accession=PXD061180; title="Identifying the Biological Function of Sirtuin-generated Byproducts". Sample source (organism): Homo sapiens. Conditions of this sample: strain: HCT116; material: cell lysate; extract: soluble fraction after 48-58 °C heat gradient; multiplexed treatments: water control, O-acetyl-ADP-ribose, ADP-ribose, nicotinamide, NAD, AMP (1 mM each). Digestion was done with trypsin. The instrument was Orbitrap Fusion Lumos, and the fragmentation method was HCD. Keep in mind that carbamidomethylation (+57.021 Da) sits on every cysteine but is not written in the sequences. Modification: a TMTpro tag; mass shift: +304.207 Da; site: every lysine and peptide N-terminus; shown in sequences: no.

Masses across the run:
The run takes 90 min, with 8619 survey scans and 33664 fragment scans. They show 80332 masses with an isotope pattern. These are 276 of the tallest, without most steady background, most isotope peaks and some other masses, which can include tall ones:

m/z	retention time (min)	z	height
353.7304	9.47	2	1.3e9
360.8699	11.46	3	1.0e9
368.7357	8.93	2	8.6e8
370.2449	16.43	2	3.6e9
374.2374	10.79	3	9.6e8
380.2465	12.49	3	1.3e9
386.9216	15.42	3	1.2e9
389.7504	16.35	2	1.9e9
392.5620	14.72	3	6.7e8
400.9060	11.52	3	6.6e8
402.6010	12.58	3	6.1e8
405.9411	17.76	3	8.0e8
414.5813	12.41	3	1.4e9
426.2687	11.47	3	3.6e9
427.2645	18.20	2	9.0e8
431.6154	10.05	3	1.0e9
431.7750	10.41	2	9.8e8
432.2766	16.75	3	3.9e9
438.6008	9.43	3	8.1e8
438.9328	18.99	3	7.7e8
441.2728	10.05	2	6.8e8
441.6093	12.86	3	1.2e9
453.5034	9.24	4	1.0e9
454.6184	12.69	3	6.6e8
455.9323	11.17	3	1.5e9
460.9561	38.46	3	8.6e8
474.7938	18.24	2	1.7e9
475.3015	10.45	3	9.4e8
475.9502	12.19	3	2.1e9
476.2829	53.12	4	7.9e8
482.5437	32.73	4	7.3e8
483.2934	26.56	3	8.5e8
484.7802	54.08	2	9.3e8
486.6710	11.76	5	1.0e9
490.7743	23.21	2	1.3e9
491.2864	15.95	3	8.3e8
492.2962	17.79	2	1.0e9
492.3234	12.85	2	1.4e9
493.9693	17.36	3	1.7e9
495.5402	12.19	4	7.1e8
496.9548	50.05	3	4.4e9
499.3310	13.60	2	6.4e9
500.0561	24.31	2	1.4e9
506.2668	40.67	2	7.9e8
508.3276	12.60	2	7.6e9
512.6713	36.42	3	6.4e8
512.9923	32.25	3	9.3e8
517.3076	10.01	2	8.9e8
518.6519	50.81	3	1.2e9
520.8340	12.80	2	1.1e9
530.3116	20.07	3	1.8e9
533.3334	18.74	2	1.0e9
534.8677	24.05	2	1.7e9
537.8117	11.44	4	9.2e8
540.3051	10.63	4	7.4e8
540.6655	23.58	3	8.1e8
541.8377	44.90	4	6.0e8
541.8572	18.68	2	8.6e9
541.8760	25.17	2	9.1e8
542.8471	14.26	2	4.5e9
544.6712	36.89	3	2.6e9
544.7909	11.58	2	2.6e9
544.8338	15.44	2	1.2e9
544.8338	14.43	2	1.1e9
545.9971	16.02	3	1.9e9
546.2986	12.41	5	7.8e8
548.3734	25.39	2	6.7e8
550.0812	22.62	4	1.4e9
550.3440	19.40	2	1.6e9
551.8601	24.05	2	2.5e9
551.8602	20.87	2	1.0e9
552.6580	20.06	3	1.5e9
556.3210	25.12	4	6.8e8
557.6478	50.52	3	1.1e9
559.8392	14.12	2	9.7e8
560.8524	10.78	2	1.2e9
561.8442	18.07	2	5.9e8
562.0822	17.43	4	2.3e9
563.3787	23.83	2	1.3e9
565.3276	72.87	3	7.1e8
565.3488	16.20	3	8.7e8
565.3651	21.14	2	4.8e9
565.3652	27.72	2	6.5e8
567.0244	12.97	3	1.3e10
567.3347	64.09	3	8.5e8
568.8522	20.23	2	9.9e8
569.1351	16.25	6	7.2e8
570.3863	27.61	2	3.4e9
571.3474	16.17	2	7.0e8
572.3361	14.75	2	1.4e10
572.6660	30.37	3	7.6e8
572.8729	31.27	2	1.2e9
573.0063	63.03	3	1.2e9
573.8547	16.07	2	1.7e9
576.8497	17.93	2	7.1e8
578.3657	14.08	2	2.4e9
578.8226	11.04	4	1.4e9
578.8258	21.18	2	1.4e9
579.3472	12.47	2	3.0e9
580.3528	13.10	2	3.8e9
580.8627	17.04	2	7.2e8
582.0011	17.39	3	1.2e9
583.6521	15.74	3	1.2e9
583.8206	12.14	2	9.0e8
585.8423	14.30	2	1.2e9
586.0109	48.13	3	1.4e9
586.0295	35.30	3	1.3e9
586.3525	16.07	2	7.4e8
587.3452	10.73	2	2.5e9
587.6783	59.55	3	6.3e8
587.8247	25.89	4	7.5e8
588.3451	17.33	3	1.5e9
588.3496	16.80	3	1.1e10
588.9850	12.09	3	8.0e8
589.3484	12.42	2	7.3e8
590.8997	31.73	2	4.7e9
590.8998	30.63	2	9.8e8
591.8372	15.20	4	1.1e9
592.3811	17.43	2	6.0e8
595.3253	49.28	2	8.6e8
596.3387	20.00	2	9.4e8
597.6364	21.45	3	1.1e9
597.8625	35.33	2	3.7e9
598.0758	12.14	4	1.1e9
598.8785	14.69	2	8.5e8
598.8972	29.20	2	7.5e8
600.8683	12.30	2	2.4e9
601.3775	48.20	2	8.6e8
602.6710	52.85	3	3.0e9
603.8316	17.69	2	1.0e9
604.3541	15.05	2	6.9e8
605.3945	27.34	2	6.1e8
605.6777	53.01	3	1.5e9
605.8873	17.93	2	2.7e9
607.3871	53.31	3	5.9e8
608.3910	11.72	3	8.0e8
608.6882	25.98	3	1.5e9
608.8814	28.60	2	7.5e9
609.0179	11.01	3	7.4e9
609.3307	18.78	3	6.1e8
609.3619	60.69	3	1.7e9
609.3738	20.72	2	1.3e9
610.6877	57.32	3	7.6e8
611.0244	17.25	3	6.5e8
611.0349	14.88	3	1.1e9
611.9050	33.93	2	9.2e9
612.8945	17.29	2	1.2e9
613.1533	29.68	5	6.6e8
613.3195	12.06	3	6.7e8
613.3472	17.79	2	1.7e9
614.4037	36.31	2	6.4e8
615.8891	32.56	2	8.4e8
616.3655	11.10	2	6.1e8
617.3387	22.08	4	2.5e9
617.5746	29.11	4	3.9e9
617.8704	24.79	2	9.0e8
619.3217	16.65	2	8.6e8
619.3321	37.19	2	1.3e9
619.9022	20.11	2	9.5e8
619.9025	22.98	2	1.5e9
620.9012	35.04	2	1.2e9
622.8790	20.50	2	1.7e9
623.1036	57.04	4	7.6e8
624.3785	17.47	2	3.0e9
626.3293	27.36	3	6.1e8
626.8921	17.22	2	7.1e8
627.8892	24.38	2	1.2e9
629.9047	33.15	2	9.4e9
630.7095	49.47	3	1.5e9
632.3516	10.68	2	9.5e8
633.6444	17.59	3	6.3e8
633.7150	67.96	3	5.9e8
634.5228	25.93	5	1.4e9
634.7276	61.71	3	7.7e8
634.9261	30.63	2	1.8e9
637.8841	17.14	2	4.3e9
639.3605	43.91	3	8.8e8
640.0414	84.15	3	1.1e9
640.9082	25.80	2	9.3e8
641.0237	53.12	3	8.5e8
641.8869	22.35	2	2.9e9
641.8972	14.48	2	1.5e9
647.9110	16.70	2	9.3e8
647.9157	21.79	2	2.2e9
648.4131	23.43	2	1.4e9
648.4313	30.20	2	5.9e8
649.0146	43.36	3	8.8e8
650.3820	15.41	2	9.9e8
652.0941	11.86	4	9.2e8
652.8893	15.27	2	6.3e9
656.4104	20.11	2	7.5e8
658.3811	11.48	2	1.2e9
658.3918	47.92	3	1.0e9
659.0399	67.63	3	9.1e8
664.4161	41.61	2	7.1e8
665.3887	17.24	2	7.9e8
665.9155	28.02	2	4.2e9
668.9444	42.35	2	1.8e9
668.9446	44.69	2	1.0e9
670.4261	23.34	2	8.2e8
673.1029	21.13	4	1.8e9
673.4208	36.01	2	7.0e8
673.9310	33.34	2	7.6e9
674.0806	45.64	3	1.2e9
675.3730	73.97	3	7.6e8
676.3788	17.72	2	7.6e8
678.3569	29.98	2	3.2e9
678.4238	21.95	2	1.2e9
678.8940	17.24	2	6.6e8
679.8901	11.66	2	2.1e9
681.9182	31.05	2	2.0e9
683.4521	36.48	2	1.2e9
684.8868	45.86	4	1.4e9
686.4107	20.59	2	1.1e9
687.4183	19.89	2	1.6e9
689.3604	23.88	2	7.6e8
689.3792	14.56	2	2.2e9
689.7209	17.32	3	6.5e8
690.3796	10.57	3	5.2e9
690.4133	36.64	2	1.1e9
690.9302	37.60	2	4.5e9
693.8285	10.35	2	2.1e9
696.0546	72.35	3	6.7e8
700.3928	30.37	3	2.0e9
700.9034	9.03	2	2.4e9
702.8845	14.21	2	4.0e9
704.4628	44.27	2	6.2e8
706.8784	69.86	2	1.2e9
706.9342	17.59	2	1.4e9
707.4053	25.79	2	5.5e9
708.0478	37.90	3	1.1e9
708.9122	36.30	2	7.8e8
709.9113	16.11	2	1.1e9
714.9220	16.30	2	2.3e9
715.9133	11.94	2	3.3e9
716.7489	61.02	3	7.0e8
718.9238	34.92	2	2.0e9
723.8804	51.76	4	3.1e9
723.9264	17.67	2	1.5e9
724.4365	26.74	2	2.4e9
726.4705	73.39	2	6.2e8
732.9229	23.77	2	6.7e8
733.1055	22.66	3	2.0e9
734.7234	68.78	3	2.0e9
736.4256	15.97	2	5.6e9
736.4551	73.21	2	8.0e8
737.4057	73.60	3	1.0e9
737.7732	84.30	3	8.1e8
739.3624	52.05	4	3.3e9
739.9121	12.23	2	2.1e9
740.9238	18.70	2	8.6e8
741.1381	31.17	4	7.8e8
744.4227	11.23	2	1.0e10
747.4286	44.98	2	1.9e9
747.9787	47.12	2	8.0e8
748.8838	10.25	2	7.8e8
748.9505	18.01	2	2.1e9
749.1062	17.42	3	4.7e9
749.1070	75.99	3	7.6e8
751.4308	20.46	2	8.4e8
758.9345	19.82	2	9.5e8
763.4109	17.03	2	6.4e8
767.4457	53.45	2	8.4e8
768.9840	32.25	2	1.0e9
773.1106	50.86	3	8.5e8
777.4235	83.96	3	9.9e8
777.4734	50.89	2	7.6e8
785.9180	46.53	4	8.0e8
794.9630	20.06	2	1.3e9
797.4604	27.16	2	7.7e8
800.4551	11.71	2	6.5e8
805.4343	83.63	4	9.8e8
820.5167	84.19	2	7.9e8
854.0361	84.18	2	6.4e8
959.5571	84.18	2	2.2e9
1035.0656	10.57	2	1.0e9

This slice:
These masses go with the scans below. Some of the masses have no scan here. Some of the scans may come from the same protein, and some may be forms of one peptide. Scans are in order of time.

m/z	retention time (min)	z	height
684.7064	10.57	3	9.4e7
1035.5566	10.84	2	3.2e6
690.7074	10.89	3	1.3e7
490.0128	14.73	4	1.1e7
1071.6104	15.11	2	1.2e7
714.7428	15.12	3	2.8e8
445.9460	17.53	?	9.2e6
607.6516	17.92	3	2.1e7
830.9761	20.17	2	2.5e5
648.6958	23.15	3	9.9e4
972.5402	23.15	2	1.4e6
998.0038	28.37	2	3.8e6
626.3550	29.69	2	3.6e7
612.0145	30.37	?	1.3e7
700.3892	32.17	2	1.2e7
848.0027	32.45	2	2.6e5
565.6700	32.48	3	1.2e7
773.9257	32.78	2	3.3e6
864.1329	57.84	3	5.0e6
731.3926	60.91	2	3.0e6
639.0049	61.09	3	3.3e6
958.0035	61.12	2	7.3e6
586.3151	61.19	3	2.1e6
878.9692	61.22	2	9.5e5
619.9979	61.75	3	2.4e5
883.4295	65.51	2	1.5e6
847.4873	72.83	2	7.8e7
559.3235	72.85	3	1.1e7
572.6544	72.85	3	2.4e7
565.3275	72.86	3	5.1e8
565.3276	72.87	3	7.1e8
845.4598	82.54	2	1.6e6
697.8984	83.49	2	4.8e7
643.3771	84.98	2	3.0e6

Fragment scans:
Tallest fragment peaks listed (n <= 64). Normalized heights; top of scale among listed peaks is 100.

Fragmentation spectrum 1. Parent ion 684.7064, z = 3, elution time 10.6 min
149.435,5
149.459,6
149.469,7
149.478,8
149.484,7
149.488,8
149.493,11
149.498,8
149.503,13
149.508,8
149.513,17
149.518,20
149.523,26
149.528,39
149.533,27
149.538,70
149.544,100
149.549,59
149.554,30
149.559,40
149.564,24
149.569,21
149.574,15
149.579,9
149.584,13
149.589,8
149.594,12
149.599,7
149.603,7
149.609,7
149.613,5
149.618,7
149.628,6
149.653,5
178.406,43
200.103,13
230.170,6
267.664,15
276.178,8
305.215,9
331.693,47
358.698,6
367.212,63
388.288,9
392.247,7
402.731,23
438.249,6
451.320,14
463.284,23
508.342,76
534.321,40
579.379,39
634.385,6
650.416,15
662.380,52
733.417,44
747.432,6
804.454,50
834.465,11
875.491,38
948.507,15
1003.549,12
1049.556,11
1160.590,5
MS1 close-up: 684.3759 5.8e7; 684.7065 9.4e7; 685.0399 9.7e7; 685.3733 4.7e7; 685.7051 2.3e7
Peptide matches:
- SAAQAAAQTNSN[Ammonia-loss]AAGK (65%)
- SAAQAAAQTN[Ammonia-loss]SNAAGK (10%)
The peaks do not settle the modification site.
From: SERPINE1 mRNA-binding protein 1 (SERBP1, Q8NC51), if the peptide is right
Explained peaks (top candidate):
200.10	internal-AAG
305.22	cleaved tag
392.25	b1
451.32	y1
463.28	b2
508.34	y2
534.32	b3
579.38	y3
634.39	a4
650.42	y4
662.38	b4
733.42	b5
747.43	y5
804.45	b6
834.47	y6
875.49	b7
948.51	y7
1003.55	b8
1049.56	y8
1160.59	y9-NH3

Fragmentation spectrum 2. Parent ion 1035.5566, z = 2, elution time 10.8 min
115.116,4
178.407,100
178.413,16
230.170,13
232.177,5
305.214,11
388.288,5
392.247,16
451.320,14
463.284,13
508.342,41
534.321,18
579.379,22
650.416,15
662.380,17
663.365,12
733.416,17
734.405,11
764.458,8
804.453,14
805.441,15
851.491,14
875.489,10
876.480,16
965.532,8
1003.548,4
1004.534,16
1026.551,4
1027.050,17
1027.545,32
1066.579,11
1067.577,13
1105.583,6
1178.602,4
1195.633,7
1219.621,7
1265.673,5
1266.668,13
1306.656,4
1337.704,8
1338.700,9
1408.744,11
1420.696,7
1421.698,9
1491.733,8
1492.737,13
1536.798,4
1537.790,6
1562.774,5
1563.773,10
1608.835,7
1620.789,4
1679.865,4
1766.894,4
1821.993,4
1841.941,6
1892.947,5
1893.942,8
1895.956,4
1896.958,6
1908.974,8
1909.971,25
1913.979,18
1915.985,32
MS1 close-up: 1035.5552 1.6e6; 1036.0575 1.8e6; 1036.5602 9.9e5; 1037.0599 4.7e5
Peptide matches:
- SAAQAAAQ[Deamidated]TNSNAAGK (95%)
From: SERPINE1 mRNA-binding protein 1 (SERBP1, Q8NC51)
Explained peaks:
305.21	cleaved tag
392.25	b1
451.32	y1
463.28	b2
508.34	y2
534.32	b3
579.38	y3
650.42	y4
662.38	b4
733.42	b5
764.46	y5
804.45	b6
851.49	y6
875.49	b7
965.53	y7
1004.53	b8
1026.55	precursor-H2O++
1027.05	precursor-NH3++
1027.55	precursor-NH3++ 13C
1066.58	y8
1067.58	y8 13C
1105.58	b9
1178.60	y9-NH3
1195.63	y9
1219.62	b10
1266.67	y10
1306.66	b11
1337.70	y11
1338.70	y11 13C
1408.74	y12
1420.70	b12
1421.70	b12 13C
1491.73	b13
1492.74	b13 13C
1536.80	y13
1537.79	y13 13C
1562.77	b14

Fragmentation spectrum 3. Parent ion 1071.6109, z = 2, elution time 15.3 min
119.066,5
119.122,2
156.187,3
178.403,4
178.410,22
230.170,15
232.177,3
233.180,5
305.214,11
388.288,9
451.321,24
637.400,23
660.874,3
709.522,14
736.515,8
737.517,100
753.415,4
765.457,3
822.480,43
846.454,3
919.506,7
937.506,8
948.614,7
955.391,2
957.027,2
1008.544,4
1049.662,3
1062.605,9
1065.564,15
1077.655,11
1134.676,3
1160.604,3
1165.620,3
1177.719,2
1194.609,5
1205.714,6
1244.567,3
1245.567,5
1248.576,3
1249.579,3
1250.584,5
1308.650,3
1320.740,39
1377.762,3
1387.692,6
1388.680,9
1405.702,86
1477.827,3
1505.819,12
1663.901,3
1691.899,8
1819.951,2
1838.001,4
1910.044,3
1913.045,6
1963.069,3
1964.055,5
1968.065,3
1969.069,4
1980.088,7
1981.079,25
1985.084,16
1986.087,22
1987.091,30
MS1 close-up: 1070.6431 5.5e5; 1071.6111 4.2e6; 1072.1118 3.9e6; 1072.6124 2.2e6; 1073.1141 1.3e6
Peptide matches:
- KPNEGADGQWK (99%)
From: SERPINE1 mRNA-binding protein 1 (SERBP1, Q8NC51)
Explained peaks:
305.21	cleaved tag
451.32	y1
637.40	y2
660.87	b7++
709.52	a1
737.52	b1
753.42	b9++
765.46	y3
822.48	y4
846.45	b10++
937.51	y5
948.61	b3
1008.54	y6
1049.66	a4
1062.61	precursor-H2O++
1065.56	y7
1077.66	b4
1134.68	b5
1177.72	a6
1194.61	y8
1205.71	b6
1308.65	y9
1320.74	b7
1377.76	b8
1387.69	y10-H2O
1388.68	y10-NH3
1405.70	y10
1477.83	a9
1505.82	b9
1663.90	a10
1691.90	b10

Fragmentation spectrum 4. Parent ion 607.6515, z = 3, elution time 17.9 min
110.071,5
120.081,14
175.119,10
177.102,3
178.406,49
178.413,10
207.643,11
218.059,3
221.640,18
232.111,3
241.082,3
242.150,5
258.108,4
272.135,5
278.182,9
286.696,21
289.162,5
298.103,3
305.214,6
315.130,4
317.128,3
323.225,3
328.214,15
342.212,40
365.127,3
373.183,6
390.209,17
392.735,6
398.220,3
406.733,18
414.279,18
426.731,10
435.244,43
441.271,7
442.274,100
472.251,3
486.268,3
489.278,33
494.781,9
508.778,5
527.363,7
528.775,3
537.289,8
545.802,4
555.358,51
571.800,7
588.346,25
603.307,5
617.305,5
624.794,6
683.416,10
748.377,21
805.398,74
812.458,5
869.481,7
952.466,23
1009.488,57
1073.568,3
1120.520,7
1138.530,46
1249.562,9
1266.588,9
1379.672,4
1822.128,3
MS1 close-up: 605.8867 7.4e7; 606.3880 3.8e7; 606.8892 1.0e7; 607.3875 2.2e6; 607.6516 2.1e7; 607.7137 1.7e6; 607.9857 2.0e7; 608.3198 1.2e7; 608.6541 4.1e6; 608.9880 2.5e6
Peptide matches:
- HLQEGFGCVVTNR (99%)
From: SERPINE1 mRNA-binding protein 1 (SERBP1, Q8NC51)
Explained peaks:
110.07	imm(H)
120.08	imm(F)
175.12	y1
218.06	internal-GC
221.64	b1++
242.15	internal-LQ
258.11	internal-QE
272.14	y2-NH3
278.18	b2++
289.16	y2
305.21	cleaved tag
315.13	internal-QEG
317.13	internal-GCV
342.21	b3++
365.13	internal-FGC
373.18	y3-NH3
390.21	y3
398.22	b4-NH3++
406.73	b4++
414.28	a1
426.73	b5-NH3++
435.24	b5++
442.27	b1
472.25	y4-NH3
489.28	y4
508.78	b6++
527.36	a2
528.78	b7-NH3++
537.29	b7++
555.36	b2
588.35	y5
617.31	b8++
624.79	y11-H2O++
683.42	b3
748.38	y6
805.40	y7
812.46	b4
869.48	b5
952.47	y8
1009.49	y9
1073.57	b7
1120.52	y10-H2O
1138.53	y10
1249.56	y11-NH3
1266.59	y11
1379.67	y12

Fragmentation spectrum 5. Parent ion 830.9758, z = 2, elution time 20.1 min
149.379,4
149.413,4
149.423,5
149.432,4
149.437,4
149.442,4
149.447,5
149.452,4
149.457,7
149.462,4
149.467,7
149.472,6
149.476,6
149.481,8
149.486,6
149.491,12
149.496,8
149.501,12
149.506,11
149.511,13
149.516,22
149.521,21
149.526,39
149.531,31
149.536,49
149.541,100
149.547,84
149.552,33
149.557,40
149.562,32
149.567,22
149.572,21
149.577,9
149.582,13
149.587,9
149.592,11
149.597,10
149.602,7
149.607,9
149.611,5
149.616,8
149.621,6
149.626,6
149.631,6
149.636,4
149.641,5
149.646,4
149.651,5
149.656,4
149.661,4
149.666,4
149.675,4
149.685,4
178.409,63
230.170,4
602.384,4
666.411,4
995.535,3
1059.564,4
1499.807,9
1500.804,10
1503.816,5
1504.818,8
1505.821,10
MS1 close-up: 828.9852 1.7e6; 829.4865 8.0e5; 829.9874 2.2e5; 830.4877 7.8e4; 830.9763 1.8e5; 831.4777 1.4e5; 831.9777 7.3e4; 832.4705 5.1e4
Peptide matches: none found

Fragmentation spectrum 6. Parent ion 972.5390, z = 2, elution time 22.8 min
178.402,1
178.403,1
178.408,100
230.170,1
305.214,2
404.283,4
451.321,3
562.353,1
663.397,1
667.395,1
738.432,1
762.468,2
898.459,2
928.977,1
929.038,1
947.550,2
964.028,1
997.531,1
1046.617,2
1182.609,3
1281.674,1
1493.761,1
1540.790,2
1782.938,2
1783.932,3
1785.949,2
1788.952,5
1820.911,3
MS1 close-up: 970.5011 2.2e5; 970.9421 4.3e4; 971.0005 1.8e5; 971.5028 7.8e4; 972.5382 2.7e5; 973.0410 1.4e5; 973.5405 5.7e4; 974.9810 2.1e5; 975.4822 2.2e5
Peptide matches:
- VGTTVGQVCATDK (99%)
From: Desmocollin-2 (DSC2, Q02487)
Explained peaks:
305.21	cleaved tag
404.28	b1
451.32	y1
562.35	b3
663.40	b4
667.40	y3
738.43	y4
762.47	b5
898.46	y5
947.55	b7
964.03	precursor-NH3++
997.53	y6
1046.62	b8
1182.61	y8
1281.67	y9
1493.76	b12
1540.79	y12

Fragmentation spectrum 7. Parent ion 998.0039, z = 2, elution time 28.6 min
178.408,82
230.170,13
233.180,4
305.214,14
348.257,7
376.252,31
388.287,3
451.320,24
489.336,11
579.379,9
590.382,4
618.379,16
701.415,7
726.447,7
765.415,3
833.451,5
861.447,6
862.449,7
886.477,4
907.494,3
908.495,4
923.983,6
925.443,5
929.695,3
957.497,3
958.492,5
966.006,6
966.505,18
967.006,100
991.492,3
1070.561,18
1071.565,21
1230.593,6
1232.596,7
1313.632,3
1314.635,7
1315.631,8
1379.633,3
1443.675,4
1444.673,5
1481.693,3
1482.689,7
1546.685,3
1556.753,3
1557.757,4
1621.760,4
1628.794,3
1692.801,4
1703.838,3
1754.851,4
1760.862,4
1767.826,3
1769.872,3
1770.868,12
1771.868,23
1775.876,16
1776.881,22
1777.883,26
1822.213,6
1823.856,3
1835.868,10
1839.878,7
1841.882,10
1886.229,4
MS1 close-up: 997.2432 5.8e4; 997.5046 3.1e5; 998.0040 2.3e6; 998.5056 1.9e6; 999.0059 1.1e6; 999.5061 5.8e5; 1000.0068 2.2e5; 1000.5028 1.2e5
Peptide matches:
- ALEM[Oxidation]CPSCFQK (99%)
From: Tetratricopeptide repeat protein 1 (TTC1, Q99614)
Explained peaks:
305.21	cleaved tag
348.26	a1
376.25	b1
451.32	y1
489.34	b2
579.38	y2
590.38	a3
618.38	b3
701.42	b4-CH4SO
726.45	y3
765.42	b4
861.45	b5-CH4SO
862.45	b5-CH4SO 13C
886.48	y4
925.44	b5
966.01	precursor-CH4SO++
1070.56	y6
1071.57	y6 13C
1230.59	y7
1313.63	y8-CH4SO

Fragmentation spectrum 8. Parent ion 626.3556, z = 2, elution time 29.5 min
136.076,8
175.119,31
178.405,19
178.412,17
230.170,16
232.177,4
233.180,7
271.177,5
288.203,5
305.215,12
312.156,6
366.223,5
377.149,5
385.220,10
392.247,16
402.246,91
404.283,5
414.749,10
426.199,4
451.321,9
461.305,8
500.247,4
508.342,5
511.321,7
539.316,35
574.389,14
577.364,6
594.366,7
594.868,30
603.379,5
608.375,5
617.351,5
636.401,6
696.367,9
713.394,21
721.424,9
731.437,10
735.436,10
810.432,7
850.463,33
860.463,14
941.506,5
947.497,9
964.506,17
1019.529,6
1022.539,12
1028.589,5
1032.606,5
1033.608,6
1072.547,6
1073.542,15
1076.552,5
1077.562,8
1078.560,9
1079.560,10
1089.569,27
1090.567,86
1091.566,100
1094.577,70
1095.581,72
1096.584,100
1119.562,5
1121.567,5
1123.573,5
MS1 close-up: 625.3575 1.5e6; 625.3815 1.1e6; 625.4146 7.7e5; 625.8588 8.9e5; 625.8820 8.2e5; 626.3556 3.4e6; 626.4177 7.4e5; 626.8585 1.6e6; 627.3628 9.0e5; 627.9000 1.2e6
Peptide matches:
- SFPVDNLR (99%)
From: Phosphoribosyl pyrophosphate synthase-associated protein 1 (PRPSAP1, Q14558)
Explained peaks:
175.12	y1
271.18	y2-NH3
288.20	y2
305.22	cleaved tag
312.16	internal-PVD
385.22	y3-NH3
392.25	b1
402.25	y3
426.20	internal-PVDN
500.25	y4-NH3
511.32	a2
539.32	b2
608.38	a3
617.35	precursor-H2O++
696.37	y6-NH3
713.39	y6
735.44	b4
850.46	b5
860.46	y7
964.51	b6

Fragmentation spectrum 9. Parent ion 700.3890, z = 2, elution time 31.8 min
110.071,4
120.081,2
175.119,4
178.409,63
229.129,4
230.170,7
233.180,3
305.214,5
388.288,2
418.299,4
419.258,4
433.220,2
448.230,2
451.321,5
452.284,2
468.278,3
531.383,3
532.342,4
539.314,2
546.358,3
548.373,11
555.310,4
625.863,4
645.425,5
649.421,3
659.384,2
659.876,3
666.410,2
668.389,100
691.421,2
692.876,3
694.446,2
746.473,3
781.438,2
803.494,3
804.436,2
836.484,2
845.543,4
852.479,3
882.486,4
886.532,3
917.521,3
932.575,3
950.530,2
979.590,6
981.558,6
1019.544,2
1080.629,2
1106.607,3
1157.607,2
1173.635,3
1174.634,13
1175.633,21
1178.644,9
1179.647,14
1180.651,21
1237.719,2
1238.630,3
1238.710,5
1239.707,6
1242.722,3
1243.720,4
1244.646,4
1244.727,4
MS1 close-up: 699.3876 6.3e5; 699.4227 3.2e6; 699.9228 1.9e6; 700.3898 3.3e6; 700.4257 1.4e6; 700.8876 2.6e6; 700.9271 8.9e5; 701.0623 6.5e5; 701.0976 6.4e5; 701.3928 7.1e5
Peptide matches:
- NLITGM[Oxidation]FQR (90%)
From: Elongation factor 1-gamma (EEF1G, P26641)
Explained peaks:
120.08	imm(F)
175.12	y1
305.21	cleaved tag
419.26	b1
433.22	y3-NH3
532.34	b2
645.43	b3
668.39	precursor-CH4SO++
746.47	b4
803.49	b5
804.44	y7-CH4SO
886.53	b6-CH4SO
917.52	y8-CH4SO
950.53	b6

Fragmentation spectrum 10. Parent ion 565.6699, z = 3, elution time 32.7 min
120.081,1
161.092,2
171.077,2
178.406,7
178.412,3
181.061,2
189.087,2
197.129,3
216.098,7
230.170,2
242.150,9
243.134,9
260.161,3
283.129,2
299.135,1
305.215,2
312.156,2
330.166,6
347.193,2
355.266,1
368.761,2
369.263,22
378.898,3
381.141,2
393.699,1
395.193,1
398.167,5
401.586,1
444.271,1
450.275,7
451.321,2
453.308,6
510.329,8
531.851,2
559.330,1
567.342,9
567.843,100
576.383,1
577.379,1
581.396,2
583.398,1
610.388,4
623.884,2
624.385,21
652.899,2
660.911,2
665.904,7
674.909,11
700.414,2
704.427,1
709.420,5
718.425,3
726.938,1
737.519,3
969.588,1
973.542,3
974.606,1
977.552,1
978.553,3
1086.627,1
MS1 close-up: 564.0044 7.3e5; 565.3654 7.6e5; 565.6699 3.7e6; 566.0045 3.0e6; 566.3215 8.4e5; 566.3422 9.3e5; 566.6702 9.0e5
Peptide matches:
- KPANDITSQL (99%)
From: SERPINE1 mRNA-binding protein 1 (SERBP1, Q8NC51) (or a close relative)
Explained peaks:
161.09	internal-TS-CO
171.08	internal-TS-H2O
189.09	internal-TS
216.10	internal-SQ
242.15	y2-H2O
243.13	y2-NH3
260.16	y2
305.22	cleaved tag
330.17	y3-NH3
347.19	y3
369.26	b1++
398.17	internal-PAND
453.31	b3++
510.33	b4++
559.33	b5-NH3++
567.84	b5++
624.39	b6++
665.90	b7-H2O++
674.91	b7++
709.42	b8-H2O++
718.43	b8++
737.52	b1

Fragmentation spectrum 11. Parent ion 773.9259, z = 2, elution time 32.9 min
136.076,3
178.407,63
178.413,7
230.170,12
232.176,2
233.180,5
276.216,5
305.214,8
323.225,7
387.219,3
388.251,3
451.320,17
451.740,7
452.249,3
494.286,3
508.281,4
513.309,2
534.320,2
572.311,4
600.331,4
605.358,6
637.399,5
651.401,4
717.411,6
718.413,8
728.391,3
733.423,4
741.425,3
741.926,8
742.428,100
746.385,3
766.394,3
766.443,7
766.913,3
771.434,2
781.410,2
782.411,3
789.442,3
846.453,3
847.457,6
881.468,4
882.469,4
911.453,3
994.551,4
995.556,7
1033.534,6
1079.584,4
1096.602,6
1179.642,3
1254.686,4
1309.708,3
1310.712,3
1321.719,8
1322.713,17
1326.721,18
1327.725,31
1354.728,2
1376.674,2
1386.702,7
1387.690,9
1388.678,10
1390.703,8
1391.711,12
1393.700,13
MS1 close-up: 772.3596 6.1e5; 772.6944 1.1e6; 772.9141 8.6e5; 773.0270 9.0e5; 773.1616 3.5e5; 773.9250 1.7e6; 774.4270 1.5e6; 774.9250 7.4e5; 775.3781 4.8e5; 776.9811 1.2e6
Peptide matches:
- M[Oxidation]TLDEWK (90%)
From: SERPINE1 mRNA-binding protein 1 (SERBP1, Q8NC51) (or a close relative)
Explained peaks:
305.21	cleaved tag
451.32	y1
452.25	b1
637.40	y2
717.41	b4-CH4SO
741.93	precursor-CH4SO++
766.44	y3
781.41	b4
846.45	b5-CH4SO
881.47	y4
882.47	y4 13C
994.55	y5

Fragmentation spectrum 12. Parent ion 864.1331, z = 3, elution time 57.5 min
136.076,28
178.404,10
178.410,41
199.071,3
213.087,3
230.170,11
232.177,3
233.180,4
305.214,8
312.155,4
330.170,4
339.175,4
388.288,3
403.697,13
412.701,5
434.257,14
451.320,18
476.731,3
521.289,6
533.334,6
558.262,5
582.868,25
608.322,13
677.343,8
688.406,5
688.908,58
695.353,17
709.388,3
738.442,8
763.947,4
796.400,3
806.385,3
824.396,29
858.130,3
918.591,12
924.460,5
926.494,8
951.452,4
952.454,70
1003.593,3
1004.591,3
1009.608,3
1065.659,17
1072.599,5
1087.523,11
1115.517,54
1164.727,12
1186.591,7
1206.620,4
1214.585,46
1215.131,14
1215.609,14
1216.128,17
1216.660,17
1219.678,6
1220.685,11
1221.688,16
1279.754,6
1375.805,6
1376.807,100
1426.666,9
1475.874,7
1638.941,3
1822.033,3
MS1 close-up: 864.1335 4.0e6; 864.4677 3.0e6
Peptide matches: unknown

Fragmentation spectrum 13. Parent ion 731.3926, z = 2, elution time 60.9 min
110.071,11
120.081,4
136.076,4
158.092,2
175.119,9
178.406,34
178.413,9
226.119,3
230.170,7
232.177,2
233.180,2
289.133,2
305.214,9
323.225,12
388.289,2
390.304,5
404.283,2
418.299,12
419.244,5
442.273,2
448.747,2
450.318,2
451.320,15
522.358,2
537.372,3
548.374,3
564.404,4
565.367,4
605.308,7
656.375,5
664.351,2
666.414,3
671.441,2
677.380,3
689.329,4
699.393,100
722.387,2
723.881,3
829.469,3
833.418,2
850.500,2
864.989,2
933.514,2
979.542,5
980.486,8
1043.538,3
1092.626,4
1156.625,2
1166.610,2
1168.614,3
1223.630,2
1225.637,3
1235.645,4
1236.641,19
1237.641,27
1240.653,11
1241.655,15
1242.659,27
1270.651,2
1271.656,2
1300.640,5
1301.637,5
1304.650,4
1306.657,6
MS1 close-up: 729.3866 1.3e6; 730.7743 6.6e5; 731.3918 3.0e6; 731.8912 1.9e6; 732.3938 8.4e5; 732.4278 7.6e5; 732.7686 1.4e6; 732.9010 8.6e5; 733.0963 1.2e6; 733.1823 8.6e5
Peptide matches:
- LFTTM[Oxidation]ELMR (90%)
From: 26S proteasome non-ATPase regulatory subunit 12 (PSMD12, O00232)
Explained peaks:
120.08	imm(F)
158.09	y1-NH3
175.12	y1
289.13	y2-NH3
305.21	cleaved tag
390.30	a1
418.30	b1
419.24	y3
537.37	a2
565.37	b2
666.41	b3
699.39	precursor-CH4SO++
722.39	precursor-H2O++
833.42	y7-CH4SO
850.50	b5-CH4SO
979.54	b6-CH4SO
980.49	y8-CH4SO
1043.54	b6
1092.63	b7-CH4SO
1156.63	b7

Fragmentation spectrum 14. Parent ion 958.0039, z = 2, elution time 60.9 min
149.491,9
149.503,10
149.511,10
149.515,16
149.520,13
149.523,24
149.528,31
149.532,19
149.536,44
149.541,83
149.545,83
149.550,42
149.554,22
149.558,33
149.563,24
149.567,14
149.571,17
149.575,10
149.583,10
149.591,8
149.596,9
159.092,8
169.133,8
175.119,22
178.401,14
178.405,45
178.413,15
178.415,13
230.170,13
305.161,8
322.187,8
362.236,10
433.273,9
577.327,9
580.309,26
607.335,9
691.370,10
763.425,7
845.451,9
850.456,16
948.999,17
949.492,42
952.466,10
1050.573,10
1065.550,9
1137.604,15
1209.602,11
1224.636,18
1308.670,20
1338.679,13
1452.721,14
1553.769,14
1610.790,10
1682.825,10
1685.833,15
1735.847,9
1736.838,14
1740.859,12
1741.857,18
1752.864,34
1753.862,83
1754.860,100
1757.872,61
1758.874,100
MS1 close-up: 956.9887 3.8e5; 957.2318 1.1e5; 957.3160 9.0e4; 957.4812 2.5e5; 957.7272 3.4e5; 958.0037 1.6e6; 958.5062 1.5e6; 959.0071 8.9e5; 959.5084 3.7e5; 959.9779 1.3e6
Peptide matches:
- GTNNSSSISGVWVFR (99%)
From: Elongation factor 1-gamma (EEF1G, P26641)
Explained peaks:
159.09	imm(W)
175.12	y1
305.16	y2-NH3
322.19	y2
362.24	b1
577.33	b3
607.34	y4
691.37	b4
763.43	y6
850.46	y7
949.00	precursor-H2O++
949.49	precursor-NH3++
952.47	b7
1050.57	y9
1065.55	b8
1137.60	y10
1209.60	b10
1224.64	y11
1308.67	b11
1338.68	y12
1452.72	y13
1553.77	y14

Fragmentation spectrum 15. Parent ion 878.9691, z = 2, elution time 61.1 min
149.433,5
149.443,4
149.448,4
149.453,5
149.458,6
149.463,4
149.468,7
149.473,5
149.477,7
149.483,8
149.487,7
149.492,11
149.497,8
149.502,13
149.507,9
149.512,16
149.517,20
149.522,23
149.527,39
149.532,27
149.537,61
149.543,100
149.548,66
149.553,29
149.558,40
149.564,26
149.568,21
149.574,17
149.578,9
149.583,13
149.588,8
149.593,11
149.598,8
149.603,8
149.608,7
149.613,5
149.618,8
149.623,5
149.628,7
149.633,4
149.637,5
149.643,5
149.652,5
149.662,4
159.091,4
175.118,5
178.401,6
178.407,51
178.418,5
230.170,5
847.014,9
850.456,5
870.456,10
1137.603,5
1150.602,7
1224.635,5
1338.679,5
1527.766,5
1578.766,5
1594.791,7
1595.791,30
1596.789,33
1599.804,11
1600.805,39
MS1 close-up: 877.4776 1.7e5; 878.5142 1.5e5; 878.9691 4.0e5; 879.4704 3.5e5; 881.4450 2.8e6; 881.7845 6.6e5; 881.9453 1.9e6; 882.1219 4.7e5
Relative to scan 14, the neutral mass is about 158.07 Da lighter. Shared peaks include that scan's y1, y7, y10, y11 and y12. Moved by the same mass: scan 14's b11 to 1150.60 (b9 here).
Peptide matches:
- NNSSSISGVWVFR (85%)
From: Elongation factor 1-gamma (EEF1G, P26641)
Explained peaks:
159.09	imm(W)
175.12	y1
850.46	y7
870.46	precursor-NH3++
1137.60	y10
1150.60	b9
1224.64	y11
1338.68	y12

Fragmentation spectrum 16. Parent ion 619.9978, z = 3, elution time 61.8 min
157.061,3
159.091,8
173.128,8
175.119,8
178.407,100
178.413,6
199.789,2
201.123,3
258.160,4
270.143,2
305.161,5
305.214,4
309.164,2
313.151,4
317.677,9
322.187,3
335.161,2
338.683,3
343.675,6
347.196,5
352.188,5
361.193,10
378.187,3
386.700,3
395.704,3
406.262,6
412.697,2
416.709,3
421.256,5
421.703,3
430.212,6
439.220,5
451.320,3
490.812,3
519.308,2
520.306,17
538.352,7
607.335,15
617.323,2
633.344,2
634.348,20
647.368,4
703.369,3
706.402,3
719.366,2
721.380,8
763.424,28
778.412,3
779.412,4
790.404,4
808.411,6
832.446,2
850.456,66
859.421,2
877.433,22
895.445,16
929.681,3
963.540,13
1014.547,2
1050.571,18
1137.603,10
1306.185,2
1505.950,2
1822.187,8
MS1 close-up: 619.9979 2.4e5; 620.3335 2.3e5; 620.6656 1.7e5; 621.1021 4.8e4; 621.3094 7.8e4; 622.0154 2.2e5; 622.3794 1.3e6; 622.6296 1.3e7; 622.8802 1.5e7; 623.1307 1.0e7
Against scan 14, this peptide measures about 57.02 Da lighter. Recurring here: that scan's y1, y2, y4, y6, y7, y9 and y10. Shifted by that mass: that scan's b3 to 520.31 (b2 here), b4 to 634.35 (b3 here), b7 to 895.45 (b6 here).
Peptide matches:
- TNNSSSISGVWVFR (99%)
From: Elongation factor 1-gamma (EEF1G, P26641)
Explained peaks:
159.09	imm(W)
173.13	internal-SI-CO
175.12	y1
201.12	internal-SI
305.16	y2-NH3
305.21	cleaved tag
322.19	y2
406.26	b1
421.26	y3
520.31	b2
607.34	y4
617.32	b3-NH3
634.35	b3
703.37	b4-H2O
706.40	y5
721.38	b4
763.42	y6
790.40	b5-H2O
808.41	b5
832.45	y7-H2O
850.46	y7
877.43	b6-H2O
895.45	b6
963.54	y8
1050.57	y9
1137.60	y10

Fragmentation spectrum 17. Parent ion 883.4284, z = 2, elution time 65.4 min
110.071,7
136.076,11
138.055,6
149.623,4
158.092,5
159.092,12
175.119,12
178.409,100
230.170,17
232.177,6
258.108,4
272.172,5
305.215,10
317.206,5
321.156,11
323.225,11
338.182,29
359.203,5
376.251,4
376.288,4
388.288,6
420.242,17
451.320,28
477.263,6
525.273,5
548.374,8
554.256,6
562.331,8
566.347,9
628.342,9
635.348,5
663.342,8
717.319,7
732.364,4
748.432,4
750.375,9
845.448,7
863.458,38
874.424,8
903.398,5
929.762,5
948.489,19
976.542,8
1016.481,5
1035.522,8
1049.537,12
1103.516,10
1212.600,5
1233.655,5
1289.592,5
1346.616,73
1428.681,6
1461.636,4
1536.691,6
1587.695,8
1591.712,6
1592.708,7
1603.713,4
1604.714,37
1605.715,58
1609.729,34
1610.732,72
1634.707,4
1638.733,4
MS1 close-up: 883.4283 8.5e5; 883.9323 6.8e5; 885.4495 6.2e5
Peptide matches:
- DGWSLWYSEYR (99%)
From: Elongation factor 1-gamma (EEF1G, P26641)
Explained peaks:
136.08	imm(Y)
158.09	y1-NH3
159.09	imm(W)
175.12	y1
305.22	cleaved tag
321.16	y2-NH3
338.18	y2
420.24	b1
477.26	b2
554.26	y4
635.35	a3
663.34	b3
717.32	y5
732.36	b4-H2O
750.38	b4
845.45	b5-H2O
863.46	b5
874.42	precursor-H2O++
903.40	y6
1016.48	y7
1049.54	b6
1103.52	y8
1212.60	b7
1289.59	y9
1346.62	y10
1428.68	b9

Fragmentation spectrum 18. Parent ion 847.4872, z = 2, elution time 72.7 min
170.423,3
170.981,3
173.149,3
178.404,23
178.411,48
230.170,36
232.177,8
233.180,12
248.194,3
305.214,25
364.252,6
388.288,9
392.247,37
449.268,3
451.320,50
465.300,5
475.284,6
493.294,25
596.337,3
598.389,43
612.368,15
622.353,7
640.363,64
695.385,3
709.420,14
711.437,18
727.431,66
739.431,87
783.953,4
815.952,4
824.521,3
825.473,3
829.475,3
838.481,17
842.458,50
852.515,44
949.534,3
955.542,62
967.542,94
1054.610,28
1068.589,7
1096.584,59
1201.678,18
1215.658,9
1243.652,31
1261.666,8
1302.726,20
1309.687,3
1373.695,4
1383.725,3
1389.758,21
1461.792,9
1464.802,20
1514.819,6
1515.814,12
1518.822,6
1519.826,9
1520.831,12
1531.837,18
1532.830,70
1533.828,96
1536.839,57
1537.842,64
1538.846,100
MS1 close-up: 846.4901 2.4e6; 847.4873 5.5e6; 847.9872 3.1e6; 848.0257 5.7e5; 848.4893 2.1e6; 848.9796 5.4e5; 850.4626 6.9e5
Peptide matches:
- STFVLDEFK (99%)
From: Elongation factor 1-gamma (EEF1G, P26641)
Explained peaks:
305.21	cleaved tag
364.25	a1
392.25	b1
451.32	y1
465.30	a2
475.28	b2-H2O
493.29	b2
598.39	y2
612.37	a3
622.35	b3-H2O
640.36	b3
709.42	y3-H2O
711.44	a4
727.43	y3
739.43	b4
824.52	a5
838.48	precursor-H2O++
842.46	y4
852.52	b5
949.53	b6-H2O
955.54	y5
967.54	b6
1054.61	y6
1068.59	a7
1096.58	b7
1201.68	y7
1215.66	a8
1243.65	b8
1302.73	y8

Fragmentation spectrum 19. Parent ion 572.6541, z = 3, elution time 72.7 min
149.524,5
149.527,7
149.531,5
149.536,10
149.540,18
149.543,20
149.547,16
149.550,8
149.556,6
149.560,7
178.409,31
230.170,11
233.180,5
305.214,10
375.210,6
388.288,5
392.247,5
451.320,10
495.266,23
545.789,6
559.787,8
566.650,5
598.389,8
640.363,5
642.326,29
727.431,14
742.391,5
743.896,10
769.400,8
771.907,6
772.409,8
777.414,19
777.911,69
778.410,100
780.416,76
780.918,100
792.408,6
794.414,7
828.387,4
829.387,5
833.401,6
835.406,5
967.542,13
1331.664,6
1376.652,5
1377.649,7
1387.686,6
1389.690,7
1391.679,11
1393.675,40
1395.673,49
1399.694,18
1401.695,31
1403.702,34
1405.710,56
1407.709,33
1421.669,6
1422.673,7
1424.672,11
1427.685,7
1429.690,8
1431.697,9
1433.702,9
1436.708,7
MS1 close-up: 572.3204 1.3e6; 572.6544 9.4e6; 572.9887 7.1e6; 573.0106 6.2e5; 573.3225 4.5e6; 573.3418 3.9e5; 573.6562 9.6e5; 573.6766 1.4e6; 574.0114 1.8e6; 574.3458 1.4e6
Peptide matches:
- STFVLDEFK plus a sodium ion in place of a proton (+21.982 Da), site not determined (40%)
From: Elongation factor 1-gamma (EEF1G, P26641), if the peptide is right
Explained peaks:
305.21	cleaved tag
375.21	y3++
392.25	b1
451.32	y1
566.65	precursor-H2O+++
598.39	y2
640.36	b3
967.54	b6

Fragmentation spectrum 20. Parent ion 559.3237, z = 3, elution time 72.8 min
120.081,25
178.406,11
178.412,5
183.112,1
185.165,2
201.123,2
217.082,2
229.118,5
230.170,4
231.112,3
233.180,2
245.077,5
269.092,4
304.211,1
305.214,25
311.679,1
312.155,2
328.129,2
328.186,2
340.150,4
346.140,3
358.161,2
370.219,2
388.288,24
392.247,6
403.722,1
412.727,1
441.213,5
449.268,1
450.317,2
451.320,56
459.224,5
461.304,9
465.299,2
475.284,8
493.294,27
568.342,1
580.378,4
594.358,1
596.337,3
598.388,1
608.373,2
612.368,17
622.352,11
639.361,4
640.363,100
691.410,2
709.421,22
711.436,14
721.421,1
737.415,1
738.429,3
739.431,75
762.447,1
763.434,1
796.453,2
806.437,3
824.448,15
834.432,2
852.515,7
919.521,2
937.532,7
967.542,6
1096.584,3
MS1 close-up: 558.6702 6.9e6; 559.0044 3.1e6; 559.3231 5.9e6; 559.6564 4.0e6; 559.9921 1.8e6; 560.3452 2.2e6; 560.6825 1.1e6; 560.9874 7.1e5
Compared with scan 18, the neutral mass is about 18.01 Da lighter. Recurring here: scan 18's b1, b2, b3, b4, b5, b6, y1 and y2. Moved by the same mass: scan 18's y3 to 709.42, y4 to 824.45, y5 to 937.53.
Peptide matches:
- STFVLDE[Dehydrated]FK (80%)
From: Elongation factor 1-gamma (EEF1G, P26641), if the peptide is right
Explained peaks:
120.08	imm(F)
201.12	internal-LD-CO
229.12	internal-LD
305.21	cleaved tag
328.19	internal-VLD
340.15	internal-LDE[Dehydrated]
392.25	b1
403.72	y4-H2O++
412.73	y4++
451.32	y1
465.30	a2
475.28	b2-H2O
493.29	b2
580.38	y2-H2O
598.39	y2
612.37	a3
622.35	b3-H2O
640.36	b3
691.41	y3-H2O
709.42	y3
711.44	a4
721.42	b4-H2O
739.43	b4
806.44	y4-H2O
824.45	y4
852.52	b5
919.52	y5-H2O
937.53	y5
967.54	b6

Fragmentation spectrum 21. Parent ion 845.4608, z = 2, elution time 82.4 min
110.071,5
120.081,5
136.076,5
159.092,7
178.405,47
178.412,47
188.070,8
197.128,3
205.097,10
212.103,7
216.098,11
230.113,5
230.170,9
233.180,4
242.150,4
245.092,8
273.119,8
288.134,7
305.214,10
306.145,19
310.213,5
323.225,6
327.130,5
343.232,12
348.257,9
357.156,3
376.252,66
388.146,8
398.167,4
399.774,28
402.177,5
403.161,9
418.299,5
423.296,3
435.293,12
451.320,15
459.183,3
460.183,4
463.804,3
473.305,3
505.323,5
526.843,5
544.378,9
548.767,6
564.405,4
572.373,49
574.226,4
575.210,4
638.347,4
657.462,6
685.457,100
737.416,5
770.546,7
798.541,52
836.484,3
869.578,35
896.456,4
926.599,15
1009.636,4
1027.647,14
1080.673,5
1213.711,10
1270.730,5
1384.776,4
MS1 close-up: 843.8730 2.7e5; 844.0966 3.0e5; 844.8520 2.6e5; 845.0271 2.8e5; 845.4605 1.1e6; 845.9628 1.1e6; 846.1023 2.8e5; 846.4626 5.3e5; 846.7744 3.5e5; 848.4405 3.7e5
Peptide matches:
- APVLLAGTADGNTW (99%)
From: Angio-associated migratory cell protein (AAMP, Q13685)
Explained peaks:
159.09	imm(W)
197.13	internal-PV
205.10	y1
212.10	internal-AGT-H2O
216.10	internal-NT
230.11	internal-AGT
242.15	internal-LAG
273.12	internal-GNT
288.13	y2-H2O
305.21	cleaved tag
306.15	y2
310.21	internal-PVL
348.26	a1
376.25	b1
388.15	internal-DGNT
402.18	y3-H2O
403.16	y3-NH3
423.30	internal-PVLL
460.18	y4-NH3
473.31	b2
544.38	a3
572.37	b3
574.23	y5-H2O
575.21	y5-NH3
657.46	a4
685.46	b4
770.55	a5
798.54	b5
869.58	b6
926.60	b7
1009.64	b8-H2O
1027.65	b8
1080.67	b9-H2O
1213.71	b10
1270.73	b11
1384.78	b12

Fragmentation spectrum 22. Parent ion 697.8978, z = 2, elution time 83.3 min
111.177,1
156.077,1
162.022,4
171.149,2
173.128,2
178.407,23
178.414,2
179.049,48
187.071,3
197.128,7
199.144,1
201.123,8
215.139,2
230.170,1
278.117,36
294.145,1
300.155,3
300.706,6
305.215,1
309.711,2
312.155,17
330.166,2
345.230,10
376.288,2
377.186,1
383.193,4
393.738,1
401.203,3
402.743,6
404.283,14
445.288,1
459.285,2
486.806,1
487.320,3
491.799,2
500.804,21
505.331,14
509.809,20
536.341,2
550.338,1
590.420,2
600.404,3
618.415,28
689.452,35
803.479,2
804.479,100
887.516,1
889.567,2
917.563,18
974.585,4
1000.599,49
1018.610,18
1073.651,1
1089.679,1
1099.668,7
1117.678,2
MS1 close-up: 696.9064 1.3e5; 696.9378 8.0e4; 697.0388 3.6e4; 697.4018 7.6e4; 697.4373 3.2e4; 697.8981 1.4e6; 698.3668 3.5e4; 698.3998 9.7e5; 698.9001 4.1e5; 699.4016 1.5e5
Peptide matches:
- VTLADITVVC (99%)
From: Elongation factor 1-gamma (EEF1G, P26641)
Explained peaks:
171.15	internal-VV-CO
173.13	internal-TV-CO
179.05	y1
187.07	internal-AD
197.13	internal-TL-H2O
199.14	internal-VV
201.12	internal-TV
215.14	internal-TL
278.12	y2
300.16	internal-LAD
305.22	cleaved tag
312.16	internal-DIT-H2O
330.17	internal-DIT
376.29	a1
377.19	y3
401.20	internal-TLAD
404.28	b1
487.32	b2-H2O
505.33	b2
590.42	a3
600.40	b3-H2O
618.42	b3
689.45	b4
804.48	b5
889.57	a6
917.56	b6
1000.60	b7-H2O
1018.61	b7
1089.68	a8
1099.67	b8-H2O
1117.68	b8

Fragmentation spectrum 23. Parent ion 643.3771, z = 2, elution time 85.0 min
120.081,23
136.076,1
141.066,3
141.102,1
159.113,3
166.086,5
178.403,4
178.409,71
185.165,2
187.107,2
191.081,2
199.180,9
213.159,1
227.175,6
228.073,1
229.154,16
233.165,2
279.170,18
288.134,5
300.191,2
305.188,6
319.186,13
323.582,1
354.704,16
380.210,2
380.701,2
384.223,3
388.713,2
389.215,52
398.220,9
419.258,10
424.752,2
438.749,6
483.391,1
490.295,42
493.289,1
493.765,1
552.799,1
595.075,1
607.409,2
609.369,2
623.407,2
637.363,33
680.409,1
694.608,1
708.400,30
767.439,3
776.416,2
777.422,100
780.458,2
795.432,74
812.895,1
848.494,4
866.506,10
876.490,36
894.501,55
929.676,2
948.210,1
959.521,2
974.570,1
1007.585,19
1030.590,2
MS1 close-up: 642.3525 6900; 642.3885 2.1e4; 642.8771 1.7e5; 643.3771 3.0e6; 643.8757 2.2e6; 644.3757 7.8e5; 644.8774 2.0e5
Peptide matches:
- NAFASVILF (99%)
From: Elongation factor 1-gamma (EEF1G, P26641)
Explained peaks:
120.08	imm(F)
159.11	internal-SV-CO
166.09	y1
185.17	internal-VI-CO
187.11	internal-SV
199.18	internal-IL-CO
213.16	internal-VI
227.18	internal-IL
279.17	y2
300.19	internal-SVI
419.26	b1
490.30	b2
609.37	a3
637.36	b3
680.41	a4
708.40	b4
767.44	a5
777.42	b5-H2O
795.43	b5
866.51	a6
876.49	b6-H2O
894.50	b6
1007.59	b7

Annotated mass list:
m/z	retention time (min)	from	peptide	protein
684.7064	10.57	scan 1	SAAQAAAQTNSN[Ammonia-loss]AAGK (uncertain)	SERBP1, if the peptide is right
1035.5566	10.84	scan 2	SAAQAAAQ[Deamidated]TNSNAAGK	SERBP1
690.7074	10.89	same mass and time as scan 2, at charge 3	SAAQAAAQ[Deamidated]TNSNAAGK	SERBP1
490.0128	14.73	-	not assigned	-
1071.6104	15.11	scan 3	KPNEGADGQWK	SERBP1
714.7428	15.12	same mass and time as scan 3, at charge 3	KPNEGADGQWK	SERBP1
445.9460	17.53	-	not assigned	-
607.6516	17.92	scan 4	HLQEGFGCVVTNR	SERBP1
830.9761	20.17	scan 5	not assigned	-
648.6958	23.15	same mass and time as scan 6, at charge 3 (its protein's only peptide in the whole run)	VGTTVGQVCATDK	DSC2 (rests on one peptide)
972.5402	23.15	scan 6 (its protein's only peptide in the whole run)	VGTTVGQVCATDK	DSC2 (rests on one peptide)
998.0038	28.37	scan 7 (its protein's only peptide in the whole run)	ALEM[Oxidation]CPSCFQK	TTC1 (rests on one peptide)
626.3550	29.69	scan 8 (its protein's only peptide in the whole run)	SFPVDNLR	PRPSAP1 (rests on one peptide)
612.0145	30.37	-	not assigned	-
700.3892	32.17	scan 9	NLITGM[Oxidation]FQR	EEF1G
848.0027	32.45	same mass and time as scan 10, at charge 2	KPANDITSQL	SERBP1 (or a close relative)
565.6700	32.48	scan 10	KPANDITSQL	SERBP1 (or a close relative)
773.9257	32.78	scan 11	M[Oxidation]TLDEWK	SERBP1 (or a close relative)
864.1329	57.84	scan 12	not assigned	-
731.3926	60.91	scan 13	LFTTM[Oxidation]ELMR	PSMD12
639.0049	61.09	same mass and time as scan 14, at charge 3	GTNNSSSISGVWVFR	EEF1G
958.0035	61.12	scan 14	GTNNSSSISGVWVFR	EEF1G
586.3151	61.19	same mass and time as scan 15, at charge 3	NNSSSISGVWVFR	EEF1G
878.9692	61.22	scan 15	NNSSSISGVWVFR	EEF1G
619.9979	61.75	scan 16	TNNSSSISGVWVFR	EEF1G
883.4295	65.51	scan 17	DGWSLWYSEYR	EEF1G
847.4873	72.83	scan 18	STFVLDEFK	EEF1G
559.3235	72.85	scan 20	STFVLDE[Dehydrated]FK (uncertain)	EEF1G, if the peptide is right
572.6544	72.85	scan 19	STFVLDEFK plus a sodium ion in place of a proton (+21.982 Da), site not determined (only a guess)	EEF1G, if the peptide is right
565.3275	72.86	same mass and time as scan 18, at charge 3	STFVLDEFK	EEF1G
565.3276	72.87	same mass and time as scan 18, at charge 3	STFVLDEFK	EEF1G
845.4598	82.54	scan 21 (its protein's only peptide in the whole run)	APVLLAGTADGNTW	AAMP (rests on one peptide)
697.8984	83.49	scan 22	VTLADITVVC	EEF1G
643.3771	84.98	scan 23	NAFASVILF	EEF1G

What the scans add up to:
- Scans 2, 3, 4, 10 and 11: 5 peptides of SERPINE1 mRNA-binding protein 1 (SERBP1, Q8NC51). These scans cover residues 4-16, 53-68, 288-294, 310-320 and 346-355 of its 408 residues. 2 of the peptides could also come from a close relative. Scan 1 may belong here too.
- Scans 9, 14, 15, 16, 17, 18, 22 and 23: 8 peptides of Elongation factor 1-gamma (EEF1G, P26641). These scans cover residues 157-166, 286-294, 317-327, 340-348 and 355-378 of its 437 residues. Scans 19 and 20 may belong here too.